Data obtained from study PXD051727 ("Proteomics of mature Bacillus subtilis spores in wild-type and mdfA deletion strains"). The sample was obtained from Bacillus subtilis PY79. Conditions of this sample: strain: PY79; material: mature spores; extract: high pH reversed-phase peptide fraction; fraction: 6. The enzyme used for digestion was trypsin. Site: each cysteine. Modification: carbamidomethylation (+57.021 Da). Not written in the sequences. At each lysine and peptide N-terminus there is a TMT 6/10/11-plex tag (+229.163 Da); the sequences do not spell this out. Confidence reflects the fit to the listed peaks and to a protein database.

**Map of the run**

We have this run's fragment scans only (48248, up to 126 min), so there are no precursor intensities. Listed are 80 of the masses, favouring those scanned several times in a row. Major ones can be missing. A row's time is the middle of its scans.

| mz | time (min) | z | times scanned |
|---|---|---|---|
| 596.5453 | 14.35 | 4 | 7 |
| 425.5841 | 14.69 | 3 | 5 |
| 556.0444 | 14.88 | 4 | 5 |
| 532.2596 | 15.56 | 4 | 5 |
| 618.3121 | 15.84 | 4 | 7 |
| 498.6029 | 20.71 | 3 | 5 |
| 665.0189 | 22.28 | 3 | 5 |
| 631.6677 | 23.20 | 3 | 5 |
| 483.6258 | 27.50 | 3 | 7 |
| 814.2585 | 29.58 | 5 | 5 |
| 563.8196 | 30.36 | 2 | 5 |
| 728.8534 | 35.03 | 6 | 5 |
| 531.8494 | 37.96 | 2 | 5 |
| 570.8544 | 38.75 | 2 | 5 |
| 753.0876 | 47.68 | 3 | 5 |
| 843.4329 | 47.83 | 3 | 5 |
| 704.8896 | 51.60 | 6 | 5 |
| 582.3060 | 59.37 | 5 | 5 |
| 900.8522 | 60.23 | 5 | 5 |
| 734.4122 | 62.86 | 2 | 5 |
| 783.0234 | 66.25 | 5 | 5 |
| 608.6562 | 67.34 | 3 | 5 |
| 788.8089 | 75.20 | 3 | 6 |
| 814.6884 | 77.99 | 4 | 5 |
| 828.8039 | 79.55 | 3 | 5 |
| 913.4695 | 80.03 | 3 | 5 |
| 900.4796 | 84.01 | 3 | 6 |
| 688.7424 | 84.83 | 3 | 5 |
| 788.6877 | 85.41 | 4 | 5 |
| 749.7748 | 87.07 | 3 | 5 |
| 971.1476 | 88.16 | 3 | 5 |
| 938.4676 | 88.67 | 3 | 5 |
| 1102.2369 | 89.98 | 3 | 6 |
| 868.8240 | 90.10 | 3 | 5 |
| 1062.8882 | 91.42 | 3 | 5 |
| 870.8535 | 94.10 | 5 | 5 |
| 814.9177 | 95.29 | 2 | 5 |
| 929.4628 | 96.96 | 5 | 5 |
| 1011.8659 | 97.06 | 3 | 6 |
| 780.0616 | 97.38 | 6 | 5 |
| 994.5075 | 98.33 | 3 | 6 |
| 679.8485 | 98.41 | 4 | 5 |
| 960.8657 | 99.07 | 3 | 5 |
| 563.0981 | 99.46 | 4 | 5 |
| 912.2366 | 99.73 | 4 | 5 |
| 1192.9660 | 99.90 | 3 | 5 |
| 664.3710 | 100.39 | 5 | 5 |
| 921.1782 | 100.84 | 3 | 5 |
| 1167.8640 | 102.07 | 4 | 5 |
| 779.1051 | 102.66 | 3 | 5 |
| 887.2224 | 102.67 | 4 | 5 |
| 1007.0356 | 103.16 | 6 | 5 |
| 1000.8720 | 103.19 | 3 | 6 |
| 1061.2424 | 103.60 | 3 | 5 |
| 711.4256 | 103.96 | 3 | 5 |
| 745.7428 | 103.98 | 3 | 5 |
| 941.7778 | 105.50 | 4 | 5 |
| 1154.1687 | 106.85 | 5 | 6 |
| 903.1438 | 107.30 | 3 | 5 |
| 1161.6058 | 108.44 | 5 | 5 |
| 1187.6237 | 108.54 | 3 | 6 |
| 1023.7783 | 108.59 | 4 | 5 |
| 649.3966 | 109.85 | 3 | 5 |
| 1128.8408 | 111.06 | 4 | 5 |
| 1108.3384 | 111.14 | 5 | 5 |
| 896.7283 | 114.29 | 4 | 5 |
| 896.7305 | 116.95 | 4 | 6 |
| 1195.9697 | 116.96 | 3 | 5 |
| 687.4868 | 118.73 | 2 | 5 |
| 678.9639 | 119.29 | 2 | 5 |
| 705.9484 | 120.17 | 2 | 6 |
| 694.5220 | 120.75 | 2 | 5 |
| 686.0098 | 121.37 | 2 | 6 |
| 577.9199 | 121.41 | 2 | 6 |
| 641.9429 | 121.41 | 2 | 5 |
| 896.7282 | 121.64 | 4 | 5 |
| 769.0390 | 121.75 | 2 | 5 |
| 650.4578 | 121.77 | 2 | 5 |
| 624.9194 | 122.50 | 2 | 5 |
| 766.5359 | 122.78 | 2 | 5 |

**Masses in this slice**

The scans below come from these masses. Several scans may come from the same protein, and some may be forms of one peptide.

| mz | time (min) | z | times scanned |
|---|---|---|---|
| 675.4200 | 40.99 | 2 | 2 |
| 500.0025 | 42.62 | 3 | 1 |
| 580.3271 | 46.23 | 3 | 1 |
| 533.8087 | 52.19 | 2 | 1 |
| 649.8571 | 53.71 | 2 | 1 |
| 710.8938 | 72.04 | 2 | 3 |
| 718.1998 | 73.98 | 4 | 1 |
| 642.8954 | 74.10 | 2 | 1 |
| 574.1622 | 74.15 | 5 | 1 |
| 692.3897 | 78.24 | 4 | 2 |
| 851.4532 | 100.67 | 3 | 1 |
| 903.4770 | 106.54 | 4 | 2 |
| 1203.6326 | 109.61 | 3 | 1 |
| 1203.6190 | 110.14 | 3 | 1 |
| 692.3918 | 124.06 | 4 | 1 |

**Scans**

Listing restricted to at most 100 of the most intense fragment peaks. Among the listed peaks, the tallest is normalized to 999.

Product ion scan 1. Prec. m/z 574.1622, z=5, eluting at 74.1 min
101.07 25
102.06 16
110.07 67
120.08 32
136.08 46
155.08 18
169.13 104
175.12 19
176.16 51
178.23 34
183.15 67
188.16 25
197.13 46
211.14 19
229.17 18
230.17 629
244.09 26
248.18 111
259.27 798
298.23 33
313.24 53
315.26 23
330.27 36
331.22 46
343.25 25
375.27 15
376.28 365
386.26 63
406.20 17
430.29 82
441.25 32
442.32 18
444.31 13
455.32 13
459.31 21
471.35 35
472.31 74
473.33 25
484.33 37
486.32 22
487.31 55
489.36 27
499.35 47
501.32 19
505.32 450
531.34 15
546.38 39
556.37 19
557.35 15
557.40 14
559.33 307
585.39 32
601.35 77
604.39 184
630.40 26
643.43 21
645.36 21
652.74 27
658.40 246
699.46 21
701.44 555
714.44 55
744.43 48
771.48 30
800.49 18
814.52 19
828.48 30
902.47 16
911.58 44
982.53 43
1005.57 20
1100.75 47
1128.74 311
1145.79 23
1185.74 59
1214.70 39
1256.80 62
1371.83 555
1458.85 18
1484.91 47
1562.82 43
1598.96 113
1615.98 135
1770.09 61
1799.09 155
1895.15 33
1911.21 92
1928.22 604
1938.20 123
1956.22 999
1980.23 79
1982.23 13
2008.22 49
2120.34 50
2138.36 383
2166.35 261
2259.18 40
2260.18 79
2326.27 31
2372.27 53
Plausible peptides: {"TVEVLKQDLNKPLPVEK": "very strong"}
Source protein: ATP synthase subunit alpha (atpA, P37808)
Annotation:
- 376.28: y1
- 505.32: y2
- 604.39: y3
- 701.44: y4
- 814.52: y5
- 911.58: y6
- 331.22: b1
- 430.29: b2
- 559.33: b3
- 658.40: b4
- 771.48: b5
- 1128.74: b6
- 1256.80: b7
- 1371.83: b8
- 1484.91: b9
- 1598.96: b10
- 1956.22: b11
- 652.74: b11(3+)
- 2166.35: b13
- 487.31: y2-H2O
- 556.37: b6-NH3(2+)
- 1938.20: b11-H2O
- 531.34: a3
- 630.40: a4
- 1100.75: a6
- 1928.22: a11
- 2138.36: a13
- 169.13: internal-PV-CO
- 183.15: internal-PL-CO
- 197.13: internal-PV
- 211.14: internal-PL
- 244.09: internal-QD
- 444.31: internal-NK-CO
- 455.32: internal-KP
- 471.35: internal-LK
- 472.31: internal-NK
- 486.32: internal-KQ
- 585.39: internal-LNK
- 601.35: internal-KQD
- 101.07: immonium Q
- 102.06: immonium E
- 230.17: tag ion

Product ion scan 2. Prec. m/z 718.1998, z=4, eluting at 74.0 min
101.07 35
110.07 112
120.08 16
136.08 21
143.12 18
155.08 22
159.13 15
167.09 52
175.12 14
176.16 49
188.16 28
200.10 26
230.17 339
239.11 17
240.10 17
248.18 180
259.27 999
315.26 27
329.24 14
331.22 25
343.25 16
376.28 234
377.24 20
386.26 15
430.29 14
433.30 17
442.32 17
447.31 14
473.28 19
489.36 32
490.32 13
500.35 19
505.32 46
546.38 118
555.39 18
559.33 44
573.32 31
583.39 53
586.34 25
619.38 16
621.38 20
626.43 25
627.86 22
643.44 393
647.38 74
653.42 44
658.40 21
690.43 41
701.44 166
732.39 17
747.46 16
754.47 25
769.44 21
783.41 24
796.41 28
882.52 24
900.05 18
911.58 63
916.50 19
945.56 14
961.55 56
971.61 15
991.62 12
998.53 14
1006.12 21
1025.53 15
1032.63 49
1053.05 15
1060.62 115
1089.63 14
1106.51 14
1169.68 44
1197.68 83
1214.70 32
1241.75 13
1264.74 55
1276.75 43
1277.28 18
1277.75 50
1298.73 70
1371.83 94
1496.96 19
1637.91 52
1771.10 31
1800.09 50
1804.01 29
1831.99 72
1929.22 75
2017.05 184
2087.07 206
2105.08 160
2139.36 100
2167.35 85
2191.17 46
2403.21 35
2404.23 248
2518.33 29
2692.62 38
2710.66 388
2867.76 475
Plausible peptides: {"TVEVLKQDLN(deam)KPLPVEK isolated at M+2": "weak", "TVEVLKQDLNKPLPVEK isolated at M+3": "very weak"}
A deamidated peptide is hard to tell from a heavier isotope of the unmodified one.
Source protein: ATP synthase subunit alpha (atpA, P37808)
Annotation under the best match:
- 376.28: y1
- 505.32: y2
- 701.44: y4
- 911.58: y6
- 1496.96: y9
- 331.22: b1
- 430.29: b2
- 559.33: b3
- 658.40: b4
- 1371.83: b8
- 2167.35: b13
- 2867.76: precursor
- 101.07: immonium Q
- 230.17: tag ion

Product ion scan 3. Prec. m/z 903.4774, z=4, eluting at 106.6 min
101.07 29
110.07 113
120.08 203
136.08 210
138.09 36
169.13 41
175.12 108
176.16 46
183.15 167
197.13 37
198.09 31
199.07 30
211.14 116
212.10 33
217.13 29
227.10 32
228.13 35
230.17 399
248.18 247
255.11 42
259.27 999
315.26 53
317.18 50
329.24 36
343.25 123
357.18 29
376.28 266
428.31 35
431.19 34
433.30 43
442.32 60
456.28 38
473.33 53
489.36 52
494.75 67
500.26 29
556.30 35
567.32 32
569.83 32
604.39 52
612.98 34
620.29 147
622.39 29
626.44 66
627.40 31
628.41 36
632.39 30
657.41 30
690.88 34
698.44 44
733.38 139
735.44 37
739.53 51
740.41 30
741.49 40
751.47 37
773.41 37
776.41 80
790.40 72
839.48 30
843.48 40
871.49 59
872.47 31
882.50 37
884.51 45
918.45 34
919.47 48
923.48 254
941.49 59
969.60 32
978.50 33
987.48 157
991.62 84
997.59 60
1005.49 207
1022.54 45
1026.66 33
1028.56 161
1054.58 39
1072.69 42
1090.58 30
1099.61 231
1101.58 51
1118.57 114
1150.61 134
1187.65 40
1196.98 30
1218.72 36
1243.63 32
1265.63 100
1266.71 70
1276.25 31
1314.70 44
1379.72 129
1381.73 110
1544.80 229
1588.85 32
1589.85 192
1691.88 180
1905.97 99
Plausible peptides: {"AVLLIHDM(ox)QN(deam)YFVDAFTAGASPVTELSANIR isolated at M+1": "moderate"}
Source protein: Isochorismatase (dhbB, P45743), if the peptide is right
Annotation:
- 175.12: y1
- 1099.61: y10
- 1314.70: y13
- 626.44: b4
- 739.53: b5
- 991.62: b7
- 569.83: b8(2+)
- 1266.71: b9
- 1381.73: b10
- 1544.80: b11
- 1691.88: b12
- 1905.97: b14
- 101.07: immonium Q
- 110.07: immonium H
- 120.08: immonium F
- 136.08: immonium Y
- 230.17: tag ion

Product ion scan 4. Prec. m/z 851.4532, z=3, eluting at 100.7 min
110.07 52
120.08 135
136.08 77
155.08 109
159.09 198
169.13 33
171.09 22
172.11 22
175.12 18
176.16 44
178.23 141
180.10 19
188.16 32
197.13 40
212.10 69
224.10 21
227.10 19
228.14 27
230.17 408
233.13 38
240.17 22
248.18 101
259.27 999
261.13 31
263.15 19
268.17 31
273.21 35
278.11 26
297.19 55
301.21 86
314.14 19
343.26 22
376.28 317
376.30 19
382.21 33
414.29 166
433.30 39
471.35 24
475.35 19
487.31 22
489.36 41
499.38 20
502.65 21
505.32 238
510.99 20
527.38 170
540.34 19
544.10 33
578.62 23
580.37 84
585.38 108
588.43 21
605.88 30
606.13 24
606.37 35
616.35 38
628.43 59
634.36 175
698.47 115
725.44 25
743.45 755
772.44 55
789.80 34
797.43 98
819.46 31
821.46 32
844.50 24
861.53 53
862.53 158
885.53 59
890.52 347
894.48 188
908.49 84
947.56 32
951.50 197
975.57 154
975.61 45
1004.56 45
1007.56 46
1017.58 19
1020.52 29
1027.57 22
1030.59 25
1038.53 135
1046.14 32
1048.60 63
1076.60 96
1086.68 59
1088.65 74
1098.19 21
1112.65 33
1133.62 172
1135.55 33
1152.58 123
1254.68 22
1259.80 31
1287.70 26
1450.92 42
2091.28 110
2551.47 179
Plausible peptides: {"ALLTDFWGPGLNSGPYEEK": "very strong"}
Source protein: Isochorismatase (dhbB, P45743)
Annotation:
- 376.28: y1
- 505.32: y2
- 634.36: y3
- 797.43: y4
- 894.48: y5
- 951.50: y6
- 1038.53: y7
- 1152.58: y8
- 301.21: b1
- 414.29: b2
- 527.38: b3
- 628.43: b4
- 743.45: b5
- 890.52: b6
- 1076.60: b7
- 1133.62: b8
- 1287.70: b10
- 487.31: y2-H2O
- 616.35: y3-H2O
- 1020.52: y7-H2O
- 1135.55: y8-NH3
- 725.44: b5-H2O
- 273.21: a1
- 499.38: a3
- 862.53: a6
- 1048.60: a7
- 155.08: internal-GP
- 212.10: internal-GPG
- 228.14: internal-LN
- 233.13: internal-PY-CO
- 261.13: internal-PY
- 268.17: internal-PGL
- 382.21: internal-PGLN
- 120.08: immonium F
- 136.08: immonium Y
- 159.09: immonium W
- 230.17: tag ion

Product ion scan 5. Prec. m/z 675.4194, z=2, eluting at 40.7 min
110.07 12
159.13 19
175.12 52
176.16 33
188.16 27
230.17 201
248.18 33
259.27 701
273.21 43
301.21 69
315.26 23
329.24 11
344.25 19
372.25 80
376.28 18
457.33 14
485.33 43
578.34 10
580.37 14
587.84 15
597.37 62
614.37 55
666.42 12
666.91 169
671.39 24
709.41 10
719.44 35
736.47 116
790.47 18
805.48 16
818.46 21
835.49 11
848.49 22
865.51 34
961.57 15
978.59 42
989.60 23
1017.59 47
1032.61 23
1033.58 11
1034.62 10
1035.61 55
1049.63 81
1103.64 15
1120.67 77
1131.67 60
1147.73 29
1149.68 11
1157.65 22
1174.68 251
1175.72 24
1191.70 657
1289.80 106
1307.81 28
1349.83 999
Plausible peptides: {"AAIEGFKR": "very strong"}
Source protein: ATP synthase subunit alpha (atpA, P37808)
Annotation:
- 175.12: y1
- 736.47: y4
- 865.51: y5
- 978.59: y6
- 1049.63: y7
- 301.21: b1
- 372.25: b2
- 485.33: b3
- 614.37: b4
- 671.39: b5
- 818.46: b6
- 1175.72: b7
- 719.44: y4-NH3
- 848.49: y5-NH3
- 961.57: y6-NH3
- 1032.61: y7-NH3
- 273.21: a1
- 344.25: a2
- 457.33: a3
- 790.47: a6
- 1147.73: a7
- 666.42: precursor-H2O(2+)
- 666.91: precursor-NH3(2+)
- 1349.83: precursor
- 230.17: tag ion

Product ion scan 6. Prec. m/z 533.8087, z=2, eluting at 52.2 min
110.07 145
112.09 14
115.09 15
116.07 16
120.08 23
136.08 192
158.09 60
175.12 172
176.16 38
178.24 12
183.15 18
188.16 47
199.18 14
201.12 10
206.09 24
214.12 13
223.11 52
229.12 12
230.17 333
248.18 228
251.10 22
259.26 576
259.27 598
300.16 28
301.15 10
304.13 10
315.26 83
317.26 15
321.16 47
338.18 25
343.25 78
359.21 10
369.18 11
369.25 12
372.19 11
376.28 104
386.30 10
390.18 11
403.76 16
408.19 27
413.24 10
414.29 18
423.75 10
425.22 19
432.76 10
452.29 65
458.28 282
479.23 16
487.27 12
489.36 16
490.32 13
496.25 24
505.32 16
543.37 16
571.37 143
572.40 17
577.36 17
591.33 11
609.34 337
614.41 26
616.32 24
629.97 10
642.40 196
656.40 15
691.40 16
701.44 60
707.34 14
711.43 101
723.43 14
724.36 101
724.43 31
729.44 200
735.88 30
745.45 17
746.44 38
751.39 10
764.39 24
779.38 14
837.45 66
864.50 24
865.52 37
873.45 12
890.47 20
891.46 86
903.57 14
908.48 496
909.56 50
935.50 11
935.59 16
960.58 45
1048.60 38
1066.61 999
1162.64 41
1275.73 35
Plausible peptides: {"LDLASYR": "very strong"}
Source protein: ATP synthase subunit alpha (atpA, P37808)
Annotation:
- 175.12: y1
- 338.18: y2
- 425.22: y3
- 496.25: y4
- 609.34: y5
- 724.36: y6
- 343.25: b1
- 458.28: b2
- 571.37: b3
- 642.40: b4
- 729.44: b5
- 158.09: y1-NH3
- 321.16: y2-NH3
- 408.19: y3-NH3
- 479.23: y4-NH3
- 591.33: y5-H2O
- 707.34: y6-NH3
- 711.43: b5-H2O
- 315.26: a1
- 543.37: a3
- 614.41: a4
- 701.44: a5
- 1066.61: precursor
- 300.16: internal-DLA
- 112.09: immonium R-NH3
- 136.08: immonium Y
- 230.17: tag ion

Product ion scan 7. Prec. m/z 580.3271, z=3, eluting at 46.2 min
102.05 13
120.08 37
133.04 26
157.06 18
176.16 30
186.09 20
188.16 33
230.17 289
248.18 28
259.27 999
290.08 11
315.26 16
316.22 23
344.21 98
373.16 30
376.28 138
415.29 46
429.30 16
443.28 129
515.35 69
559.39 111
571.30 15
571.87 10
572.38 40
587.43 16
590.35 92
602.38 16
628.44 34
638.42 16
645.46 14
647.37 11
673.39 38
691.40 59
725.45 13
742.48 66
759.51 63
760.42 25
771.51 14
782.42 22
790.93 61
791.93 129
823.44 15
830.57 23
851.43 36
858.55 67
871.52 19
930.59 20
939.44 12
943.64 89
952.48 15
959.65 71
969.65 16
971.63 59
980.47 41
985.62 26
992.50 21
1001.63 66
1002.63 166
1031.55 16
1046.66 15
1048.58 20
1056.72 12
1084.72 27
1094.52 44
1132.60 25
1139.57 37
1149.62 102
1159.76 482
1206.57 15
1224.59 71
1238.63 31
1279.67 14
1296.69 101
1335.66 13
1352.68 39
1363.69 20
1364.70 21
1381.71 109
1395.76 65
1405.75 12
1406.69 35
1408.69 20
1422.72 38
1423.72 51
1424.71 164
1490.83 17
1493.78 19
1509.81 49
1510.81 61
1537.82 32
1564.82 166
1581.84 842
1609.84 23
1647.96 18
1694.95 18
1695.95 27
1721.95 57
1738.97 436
Plausible peptides: {"NVFTCENIRK": "very strong"}
Source protein: Isochorismatase (dhbB, P45743)
Annotation:
- 376.28: y1
- 645.46: y3
- 759.51: y4
- 1048.58: y6
- 1149.62: y7
- 1296.69: y8
- 1395.76: y9
- 344.21: b1
- 443.28: b2
- 590.35: b3
- 691.40: b4
- 851.43: b5
- 980.47: b6
- 1094.52: b7
- 515.35: y2-NH3
- 628.44: y3-NH3
- 742.48: y4-NH3
- 871.52: y5-NH3
- 1031.55: y6-NH3
- 1132.60: y7-NH3
- 1279.67: y8-NH3
- 673.39: b4-H2O
- 316.22: a1
- 415.29: a2
- 823.44: a5
- 952.48: a6
- 1738.97: precursor
- 102.05: immonium E
- 120.08: immonium F
- 133.04: immonium C(cam)
- 230.17: tag ion

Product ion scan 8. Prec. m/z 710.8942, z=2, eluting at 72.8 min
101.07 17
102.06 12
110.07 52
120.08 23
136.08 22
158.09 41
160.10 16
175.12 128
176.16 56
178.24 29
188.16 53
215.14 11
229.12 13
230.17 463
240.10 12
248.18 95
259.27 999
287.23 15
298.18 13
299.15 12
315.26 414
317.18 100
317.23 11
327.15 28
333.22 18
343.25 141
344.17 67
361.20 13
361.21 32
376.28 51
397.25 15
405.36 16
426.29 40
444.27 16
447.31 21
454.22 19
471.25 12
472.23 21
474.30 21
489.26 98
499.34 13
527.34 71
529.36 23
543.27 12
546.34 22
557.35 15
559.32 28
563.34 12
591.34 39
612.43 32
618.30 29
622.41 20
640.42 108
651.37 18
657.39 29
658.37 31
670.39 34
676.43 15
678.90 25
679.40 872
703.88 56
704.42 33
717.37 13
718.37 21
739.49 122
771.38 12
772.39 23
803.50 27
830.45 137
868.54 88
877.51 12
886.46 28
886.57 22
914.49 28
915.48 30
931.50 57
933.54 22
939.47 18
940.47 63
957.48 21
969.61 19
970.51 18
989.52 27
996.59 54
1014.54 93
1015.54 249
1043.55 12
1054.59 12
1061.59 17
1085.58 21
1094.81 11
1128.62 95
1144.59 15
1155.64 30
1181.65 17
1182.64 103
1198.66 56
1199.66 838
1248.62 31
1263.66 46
Plausible peptides: {"IM(ox)TLVEQWR": "very strong"}
Source protein: Isochorismatase (dhbB, P45743)
Annotation:
- 175.12: y1
- 361.20: y2
- 489.26: y3
- 618.30: y4
- 717.37: y5
- 830.45: y6
- 931.50: y7
- 343.25: b1
- 591.34: b3
- 704.42: b4
- 803.50: b5
- 158.09: y1-NH3
- 344.17: y2-NH3
- 471.25: y3-H2O
- 472.23: y3-NH3
- 1014.54: y8-CH4SO
- 426.29: b2-CH4SO
- 527.34: b3-CH4SO
- 640.42: b4-CH4SO
- 739.49: b5-CH4SO
- 868.54: b6-CH4SO
- 996.59: b7-CH4SO
- 315.26: a1
- 563.34: a3
- 676.43: a4
- 678.90: precursor-CH4SO(2+)
- 101.07: immonium Q
- 102.06: immonium E
- 230.17: tag ion

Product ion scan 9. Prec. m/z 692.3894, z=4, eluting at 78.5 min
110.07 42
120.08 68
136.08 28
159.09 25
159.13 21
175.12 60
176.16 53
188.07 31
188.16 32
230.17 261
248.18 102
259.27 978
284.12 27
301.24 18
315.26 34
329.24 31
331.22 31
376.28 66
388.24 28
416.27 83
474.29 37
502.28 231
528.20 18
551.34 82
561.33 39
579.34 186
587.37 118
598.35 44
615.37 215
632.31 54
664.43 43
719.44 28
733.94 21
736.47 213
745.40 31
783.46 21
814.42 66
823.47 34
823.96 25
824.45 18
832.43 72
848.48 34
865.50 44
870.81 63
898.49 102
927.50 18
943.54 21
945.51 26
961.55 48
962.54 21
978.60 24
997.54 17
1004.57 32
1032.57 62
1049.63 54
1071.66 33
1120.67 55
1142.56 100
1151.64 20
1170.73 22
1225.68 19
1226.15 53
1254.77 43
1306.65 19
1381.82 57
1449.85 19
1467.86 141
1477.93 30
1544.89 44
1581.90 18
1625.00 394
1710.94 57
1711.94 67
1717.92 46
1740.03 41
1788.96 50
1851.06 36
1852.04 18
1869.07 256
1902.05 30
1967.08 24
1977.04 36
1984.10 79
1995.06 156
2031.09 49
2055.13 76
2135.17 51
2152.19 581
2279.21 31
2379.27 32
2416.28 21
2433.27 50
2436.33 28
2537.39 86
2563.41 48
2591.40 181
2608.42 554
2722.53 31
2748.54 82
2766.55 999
Compared with scan 5, this peptide measures about 1416.70 Da heavier. The peaks in common include scan 5's y1, y4, y5, y6 and y7. Shifted by that mass: that scan's b1 to 1717.92 (b12 here), b2 to 1788.96 (b13 here), b3 to 1902.05 (b14 here), b4 to 2031.09 (b15 here).
Plausible peptides: {"TGNLPADEDFKAAIEGFKR": "very strong"}
Source protein: ATP synthase subunit alpha (atpA, P37808)
Annotation:
- 175.12: y1
- 736.47: y4
- 865.50: y5
- 978.60: y6
- 1049.63: y7
- 1120.67: y8
- 1477.93: y9
- 1625.00: y10
- 1740.03: y11
- 1869.07: y12
- 1984.10: y13
- 2055.13: y14
- 2152.19: y15
- 2436.33: y18
- 331.22: b1
- 388.24: b2
- 502.28: b3
- 615.37: b4
- 783.46: b6
- 898.49: b7
- 1142.56: b9
- 1717.92: b12
- 1788.96: b13
- 1902.05: b14
- 2031.09: b15
- 719.44: y4-NH3
- 848.48: y5-NH3
- 1851.06: y12-H2O
- 1852.04: y12-NH3
- 1967.08: y13-NH3
- 2135.17: y15-NH3
- 474.29: a3
- 587.37: a4
- 2766.55: precursor
- 284.12: internal-PAD
- 528.20: internal-PADED
- 120.08: immonium F
- 230.17: tag ion

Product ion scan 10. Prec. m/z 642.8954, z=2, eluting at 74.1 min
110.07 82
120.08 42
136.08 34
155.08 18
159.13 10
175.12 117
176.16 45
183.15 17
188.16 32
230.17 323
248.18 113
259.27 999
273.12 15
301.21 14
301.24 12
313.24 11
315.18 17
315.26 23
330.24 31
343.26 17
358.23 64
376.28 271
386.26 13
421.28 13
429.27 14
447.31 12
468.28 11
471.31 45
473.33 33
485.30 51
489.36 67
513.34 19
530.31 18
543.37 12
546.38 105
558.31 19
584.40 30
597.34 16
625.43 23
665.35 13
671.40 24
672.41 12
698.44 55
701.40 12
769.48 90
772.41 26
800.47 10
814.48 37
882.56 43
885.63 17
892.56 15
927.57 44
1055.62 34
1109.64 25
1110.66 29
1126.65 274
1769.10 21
Plausible peptides: {"QILNALIDR": "very strong"}
Source protein: Polyisoprenyl-teichoic acid--peptidoglycan teichoic acid transferase TagV (tagV, P96499)
Annotation:
- 175.12: y1
- 701.40: y6
- 814.48: y7
- 927.57: y8
- 358.23: b1
- 471.31: b2
- 584.40: b3
- 698.44: b4
- 769.48: b5
- 882.56: b6
- 273.12: y2-NH3
- 330.24: a1
- 230.17: tag ion

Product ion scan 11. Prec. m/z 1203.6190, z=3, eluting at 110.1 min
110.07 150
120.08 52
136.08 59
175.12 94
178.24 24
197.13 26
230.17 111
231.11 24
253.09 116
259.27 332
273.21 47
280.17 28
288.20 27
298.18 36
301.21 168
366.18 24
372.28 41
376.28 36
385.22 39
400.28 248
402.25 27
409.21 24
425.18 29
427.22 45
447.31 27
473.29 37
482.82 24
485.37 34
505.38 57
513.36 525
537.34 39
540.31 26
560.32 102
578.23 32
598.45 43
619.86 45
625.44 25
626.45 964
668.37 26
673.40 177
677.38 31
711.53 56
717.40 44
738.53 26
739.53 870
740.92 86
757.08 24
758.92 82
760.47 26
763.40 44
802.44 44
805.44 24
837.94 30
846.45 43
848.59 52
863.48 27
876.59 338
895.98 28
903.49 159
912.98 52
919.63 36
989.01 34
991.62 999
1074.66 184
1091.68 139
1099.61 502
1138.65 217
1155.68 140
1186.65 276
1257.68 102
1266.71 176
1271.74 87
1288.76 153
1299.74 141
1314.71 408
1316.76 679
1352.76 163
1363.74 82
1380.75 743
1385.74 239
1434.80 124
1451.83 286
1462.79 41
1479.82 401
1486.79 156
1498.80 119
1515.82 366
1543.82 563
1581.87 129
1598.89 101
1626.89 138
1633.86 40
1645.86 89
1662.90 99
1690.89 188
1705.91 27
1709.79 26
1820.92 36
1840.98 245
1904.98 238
Plausible peptides: {"AVLLIHDM(ox)QNYFVDAFTAGASPVTELSANIR": "strong"}
Source protein: Isochorismatase (dhbB, P45743)
Annotation:
- 175.12: y1
- 288.20: y2
- 402.25: y3
- 473.29: y4
- 560.32: y5
- 673.40: y6
- 802.44: y7
- 903.49: y8
- 1099.61: y10
- 1186.65: y11
- 1257.68: y12
- 1314.71: y13
- 1385.74: y14
- 1486.79: y15
- 1633.86: y16
- 301.21: b1
- 400.28: b2
- 513.36: b3
- 626.45: b4
- 739.53: b5
- 876.59: b6
- 991.62: b7
- 1138.65: b8
- 1266.71: b9
- 1380.75: b10
- 1543.82: b11
- 1690.89: b12
- 1904.98: b14
- 385.22: y3-NH3
- 1074.66: b8-CH4SO
- 1316.76: b10-CH4SO
- 1363.74: b10-NH3
- 1479.82: b11-CH4SO
- 1626.89: b12-CH4SO
- 1840.98: b14-CH4SO
- 273.21: a1
- 372.28: a2
- 485.37: a3
- 598.45: a4
- 711.53: a5
- 848.59: a6
- 1352.76: a10
- 1515.82: a11
- 1662.90: a12
- 197.13: internal-PV
- 253.09: internal-HD
- 280.17: internal-PVT-H2O
- 298.18: internal-PVT
- 366.18: internal-IHD
- 425.18: internal-NYF
- 427.22: internal-PVTE
- 540.31: internal-PVTEL
- 110.07: immonium H
- 120.08: immonium F
- 136.08: immonium Y
- 230.17: tag ion

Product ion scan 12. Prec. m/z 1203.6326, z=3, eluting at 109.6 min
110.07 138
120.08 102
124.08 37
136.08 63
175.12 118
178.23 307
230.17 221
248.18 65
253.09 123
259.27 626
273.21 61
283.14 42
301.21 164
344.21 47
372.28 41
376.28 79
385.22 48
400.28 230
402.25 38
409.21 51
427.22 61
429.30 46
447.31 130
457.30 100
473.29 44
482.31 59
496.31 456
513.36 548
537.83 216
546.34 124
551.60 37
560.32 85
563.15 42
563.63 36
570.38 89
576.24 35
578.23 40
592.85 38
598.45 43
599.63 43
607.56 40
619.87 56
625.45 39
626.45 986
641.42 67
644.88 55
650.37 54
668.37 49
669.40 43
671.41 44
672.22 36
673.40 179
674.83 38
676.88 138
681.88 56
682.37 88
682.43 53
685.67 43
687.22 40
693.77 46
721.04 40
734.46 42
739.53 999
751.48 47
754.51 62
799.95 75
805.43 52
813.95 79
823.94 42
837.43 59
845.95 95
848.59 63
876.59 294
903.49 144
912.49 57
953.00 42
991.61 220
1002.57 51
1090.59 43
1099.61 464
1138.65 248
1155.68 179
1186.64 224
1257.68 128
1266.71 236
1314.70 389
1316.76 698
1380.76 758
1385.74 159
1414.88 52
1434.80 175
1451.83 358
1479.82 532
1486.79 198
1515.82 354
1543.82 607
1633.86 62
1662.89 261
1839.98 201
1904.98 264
Same precursor as scan 11. Recurring here: that scan's y8, y10, y11, y12, y13, y14, y15 and y16.
Plausible peptides: {"AVLLIHDM(ox)QNYFVDAFTAGASPVTELSANIR": "strong"}
Source protein: Isochorismatase (dhbB, P45743)
Annotation:
- 175.12: y1
- 402.25: y3
- 473.29: y4
- 560.32: y5
- 673.40: y6
- 903.49: y8
- 1002.57: y9
- 1099.61: y10
- 1186.64: y11
- 1257.68: y12
- 1314.70: y13
- 1385.74: y14
- 1486.79: y15
- 1633.86: y16
- 301.21: b1
- 400.28: b2
- 513.36: b3
- 626.45: b4
- 739.53: b5
- 876.59: b6
- 991.61: b7
- 496.31: b7(2+)
- 1138.65: b8
- 1266.71: b9
- 1380.76: b10
- 1543.82: b11
- 845.95: b12(2+)
- 1904.98: b14
- 953.00: b14(2+)
- 385.22: y3-NH3
- 1316.76: b10-CH4SO
- 681.88: b10-H2O(2+)
- 682.37: b10-NH3(2+)
- 1479.82: b11-CH4SO
- 837.43: b12-NH3(2+)
- 273.21: a1
- 372.28: a2
- 598.45: a4
- 848.59: a6
- 1515.82: a11
- 253.09: internal-HD
- 427.22: internal-PVTE
- 110.07: immonium H
- 120.08: immonium F
- 136.08: immonium Y
- 230.17: tag ion

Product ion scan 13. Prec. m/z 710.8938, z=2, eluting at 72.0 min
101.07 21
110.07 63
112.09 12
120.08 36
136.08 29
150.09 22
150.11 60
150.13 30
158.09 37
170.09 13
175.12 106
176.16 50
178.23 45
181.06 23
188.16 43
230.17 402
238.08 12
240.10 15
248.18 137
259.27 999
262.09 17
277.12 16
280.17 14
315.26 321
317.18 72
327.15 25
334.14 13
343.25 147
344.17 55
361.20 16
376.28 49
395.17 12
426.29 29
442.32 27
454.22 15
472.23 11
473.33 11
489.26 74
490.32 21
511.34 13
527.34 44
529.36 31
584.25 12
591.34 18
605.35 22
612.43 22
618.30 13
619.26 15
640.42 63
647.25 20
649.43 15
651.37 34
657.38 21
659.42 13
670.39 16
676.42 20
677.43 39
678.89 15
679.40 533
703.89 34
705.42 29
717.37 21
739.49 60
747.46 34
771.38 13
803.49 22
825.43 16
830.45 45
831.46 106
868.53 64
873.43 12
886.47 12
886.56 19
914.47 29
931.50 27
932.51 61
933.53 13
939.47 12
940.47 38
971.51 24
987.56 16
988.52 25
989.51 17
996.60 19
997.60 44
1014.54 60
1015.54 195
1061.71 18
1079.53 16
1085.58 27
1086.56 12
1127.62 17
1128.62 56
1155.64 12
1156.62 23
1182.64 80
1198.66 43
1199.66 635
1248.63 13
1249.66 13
Same precursor as scan 8. Recurring here: that scan's b5, y1, y2, y3, y4, y5, y6 and y7.
Plausible peptides: {"IM(ox)TLVEQWR": "very strong"}
Source protein: Isochorismatase (dhbB, P45743)
Annotation:
- 175.12: y1
- 361.20: y2
- 489.26: y3
- 618.30: y4
- 717.37: y5
- 830.45: y6
- 931.50: y7
- 343.25: b1
- 591.34: b3
- 803.49: b5
- 158.09: y1-NH3
- 344.17: y2-NH3
- 472.23: y3-NH3
- 914.47: y7-NH3
- 1014.54: y8-CH4SO
- 426.29: b2-CH4SO
- 527.34: b3-CH4SO
- 640.42: b4-CH4SO
- 739.49: b5-CH4SO
- 868.53: b6-CH4SO
- 996.60: b7-CH4SO
- 315.26: a1
- 678.89: precursor-CH4SO(2+)
- 101.07: immonium Q
- 112.09: immonium R-NH3
- 230.17: tag ion

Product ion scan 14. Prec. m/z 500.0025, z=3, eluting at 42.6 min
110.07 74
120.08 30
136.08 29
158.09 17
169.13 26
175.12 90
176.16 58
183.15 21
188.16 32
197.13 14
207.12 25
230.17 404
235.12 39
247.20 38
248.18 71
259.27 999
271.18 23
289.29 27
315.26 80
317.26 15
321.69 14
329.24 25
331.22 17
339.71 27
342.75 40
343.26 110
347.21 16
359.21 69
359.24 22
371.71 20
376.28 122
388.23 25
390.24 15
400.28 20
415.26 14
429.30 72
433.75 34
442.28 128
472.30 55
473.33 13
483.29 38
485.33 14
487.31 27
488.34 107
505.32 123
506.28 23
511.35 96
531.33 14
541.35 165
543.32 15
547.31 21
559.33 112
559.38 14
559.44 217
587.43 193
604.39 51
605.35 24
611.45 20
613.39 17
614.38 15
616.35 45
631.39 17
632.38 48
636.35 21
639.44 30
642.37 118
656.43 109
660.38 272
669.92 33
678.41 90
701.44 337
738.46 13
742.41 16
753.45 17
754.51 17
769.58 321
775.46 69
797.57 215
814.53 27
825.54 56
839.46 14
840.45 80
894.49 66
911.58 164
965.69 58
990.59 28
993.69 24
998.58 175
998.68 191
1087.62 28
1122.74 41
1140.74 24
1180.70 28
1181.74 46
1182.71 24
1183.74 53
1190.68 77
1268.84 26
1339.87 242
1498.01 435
Relative to scan 1, the neutral mass is about 1368.79 Da lighter. The peaks in common include scan 1's y1, y2, y3, y4, y5 and y6. Shifted by that mass: scan 1's b11 to 587.43 (b1 here), b13 to 797.57 (b3 here).
Plausible peptides: {"KPLPVEK": "very strong"}
Source protein: ATP synthase subunit alpha (atpA, P37808)
Annotation:
- 376.28: y1
- 505.32: y2
- 604.39: y3
- 701.44: y4
- 814.53: y5
- 911.58: y6
- 587.43: b1
- 342.75: b2(2+)
- 797.57: b3
- 993.69: b5
- 1122.74: b6
- 487.31: y2-H2O
- 488.34: b5-H2O(2+)
- 559.44: a1
- 769.58: a3
- 965.69: a5
- 1498.01: precursor
- 230.17: tag ion

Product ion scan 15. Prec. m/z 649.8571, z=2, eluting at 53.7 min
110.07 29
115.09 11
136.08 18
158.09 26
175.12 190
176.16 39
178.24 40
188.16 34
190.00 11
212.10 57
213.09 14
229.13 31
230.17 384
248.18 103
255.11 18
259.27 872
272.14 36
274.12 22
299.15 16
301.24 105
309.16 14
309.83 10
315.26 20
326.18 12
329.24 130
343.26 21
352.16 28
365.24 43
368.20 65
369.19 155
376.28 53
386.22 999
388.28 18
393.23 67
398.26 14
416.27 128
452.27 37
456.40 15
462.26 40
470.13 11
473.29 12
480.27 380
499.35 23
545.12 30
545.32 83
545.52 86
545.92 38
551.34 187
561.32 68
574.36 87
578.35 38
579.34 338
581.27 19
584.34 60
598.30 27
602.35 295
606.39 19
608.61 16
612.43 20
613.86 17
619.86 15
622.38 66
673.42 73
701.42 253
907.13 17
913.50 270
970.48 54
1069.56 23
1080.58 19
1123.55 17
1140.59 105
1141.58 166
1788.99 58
Plausible peptides: {"VSWVPDPNR": "very strong"}
Source protein: Isochorismatase (dhbB, P45743)
Annotation:
- 175.12: y1
- 386.22: y3
- 598.30: y5
- 970.48: y8
- 329.24: b1
- 416.27: b2
- 602.35: b3
- 701.42: b4
- 913.50: b6
- 158.09: y1-NH3
- 272.14: y2-NH3
- 368.20: y3-H2O
- 369.19: y3-NH3
- 581.27: y5-NH3
- 398.26: b2-H2O
- 584.34: b3-H2O
- 301.24: a1
- 388.28: a2
- 574.36: a3
- 673.42: a4
- 212.10: internal-PN
- 213.09: internal-PD
- 274.12: internal-SW
- 230.17: tag ion

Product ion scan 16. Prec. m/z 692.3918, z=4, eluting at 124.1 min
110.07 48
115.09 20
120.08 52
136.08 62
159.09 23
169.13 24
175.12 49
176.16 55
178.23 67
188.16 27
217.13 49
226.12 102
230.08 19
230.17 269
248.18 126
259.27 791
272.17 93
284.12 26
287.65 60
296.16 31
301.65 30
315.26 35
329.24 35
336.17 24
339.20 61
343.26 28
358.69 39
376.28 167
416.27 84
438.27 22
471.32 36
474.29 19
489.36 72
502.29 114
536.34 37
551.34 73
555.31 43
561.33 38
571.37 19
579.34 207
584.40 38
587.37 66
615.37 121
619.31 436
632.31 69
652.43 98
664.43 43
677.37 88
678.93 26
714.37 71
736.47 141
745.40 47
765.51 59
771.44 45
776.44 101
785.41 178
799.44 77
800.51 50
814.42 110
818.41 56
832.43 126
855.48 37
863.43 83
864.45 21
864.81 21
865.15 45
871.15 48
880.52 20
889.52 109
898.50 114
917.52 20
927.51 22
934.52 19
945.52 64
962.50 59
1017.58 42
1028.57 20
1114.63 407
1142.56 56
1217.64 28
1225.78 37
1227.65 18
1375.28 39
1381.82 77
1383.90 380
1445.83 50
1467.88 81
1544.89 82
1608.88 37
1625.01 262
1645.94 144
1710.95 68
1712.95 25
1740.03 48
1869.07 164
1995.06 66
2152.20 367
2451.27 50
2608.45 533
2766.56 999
Same precursor as scan 9, but 46 min later. The peaks in common include scan 9's b7, b9, y1, y4, y10, y11, y12 and y15.
Plausible peptides: {"TGNLPADEDFKAAIEGFKR": "strong"}
Source protein: ATP synthase subunit alpha (atpA, P37808)
Annotation:
- 175.12: y1
- 736.47: y4
- 1625.01: y10
- 1740.03: y11
- 1869.07: y12
- 2152.20: y15
- 502.29: b3
- 615.37: b4
- 898.50: b7
- 1142.56: b9
- 474.29: a3
- 587.37: a4
- 2766.56: precursor
- 120.08: immonium F
- 230.17: tag ion

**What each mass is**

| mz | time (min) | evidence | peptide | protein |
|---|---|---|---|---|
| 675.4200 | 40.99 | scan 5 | AAIEGFKR | atpA |
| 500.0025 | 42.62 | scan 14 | KPLPVEK | atpA |
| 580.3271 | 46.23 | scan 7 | NVFTCENIRK | dhbB |
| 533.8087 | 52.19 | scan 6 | LDLASYR | atpA |
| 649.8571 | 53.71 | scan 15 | VSWVPDPNR | dhbB |
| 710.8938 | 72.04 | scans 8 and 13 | IM(ox)TLVEQWR | dhbB |
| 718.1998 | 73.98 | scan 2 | TVEVLKQDLN(deam)KPLPVEK isolated at M+2 (uncertain) | atpA |
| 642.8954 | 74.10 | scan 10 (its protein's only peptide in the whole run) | QILNALIDR | tagV (rests on one peptide) |
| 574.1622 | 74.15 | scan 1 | TVEVLKQDLNKPLPVEK | atpA |
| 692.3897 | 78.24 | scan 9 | TGNLPADEDFKAAIEGFKR | atpA |
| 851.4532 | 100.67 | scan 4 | ALLTDFWGPGLNSGPYEEK | dhbB |
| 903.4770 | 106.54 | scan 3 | AVLLIHDM(ox)QN(deam)YFVDAFTAGASPVTELSANIR isolated at M+1 (uncertain) | dhbB, if the peptide is right |
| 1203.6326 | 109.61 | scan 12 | AVLLIHDM(ox)QNYFVDAFTAGASPVTELSANIR | dhbB |
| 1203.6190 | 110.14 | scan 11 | AVLLIHDM(ox)QNYFVDAFTAGASPVTELSANIR | dhbB |
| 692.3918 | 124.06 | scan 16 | TGNLPADEDFKAAIEGFKR | atpA |

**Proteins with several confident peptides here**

- Scans 1, 2, 5, 6, 9, 14 and 16: 5 peptides of ATP synthase subunit alpha (atpA, P37808). These scans cover residues 384-390, 416-432 and 478-496 of its 502 residues.
- Scans 4, 7, 8, 11, 12, 13 and 15: 5 peptides of Isochorismatase (dhbB, P45743). These scans cover residues 22-61, 89-107, 228-237 and 266-274 of its 312 residues. Scan 3 may belong here too.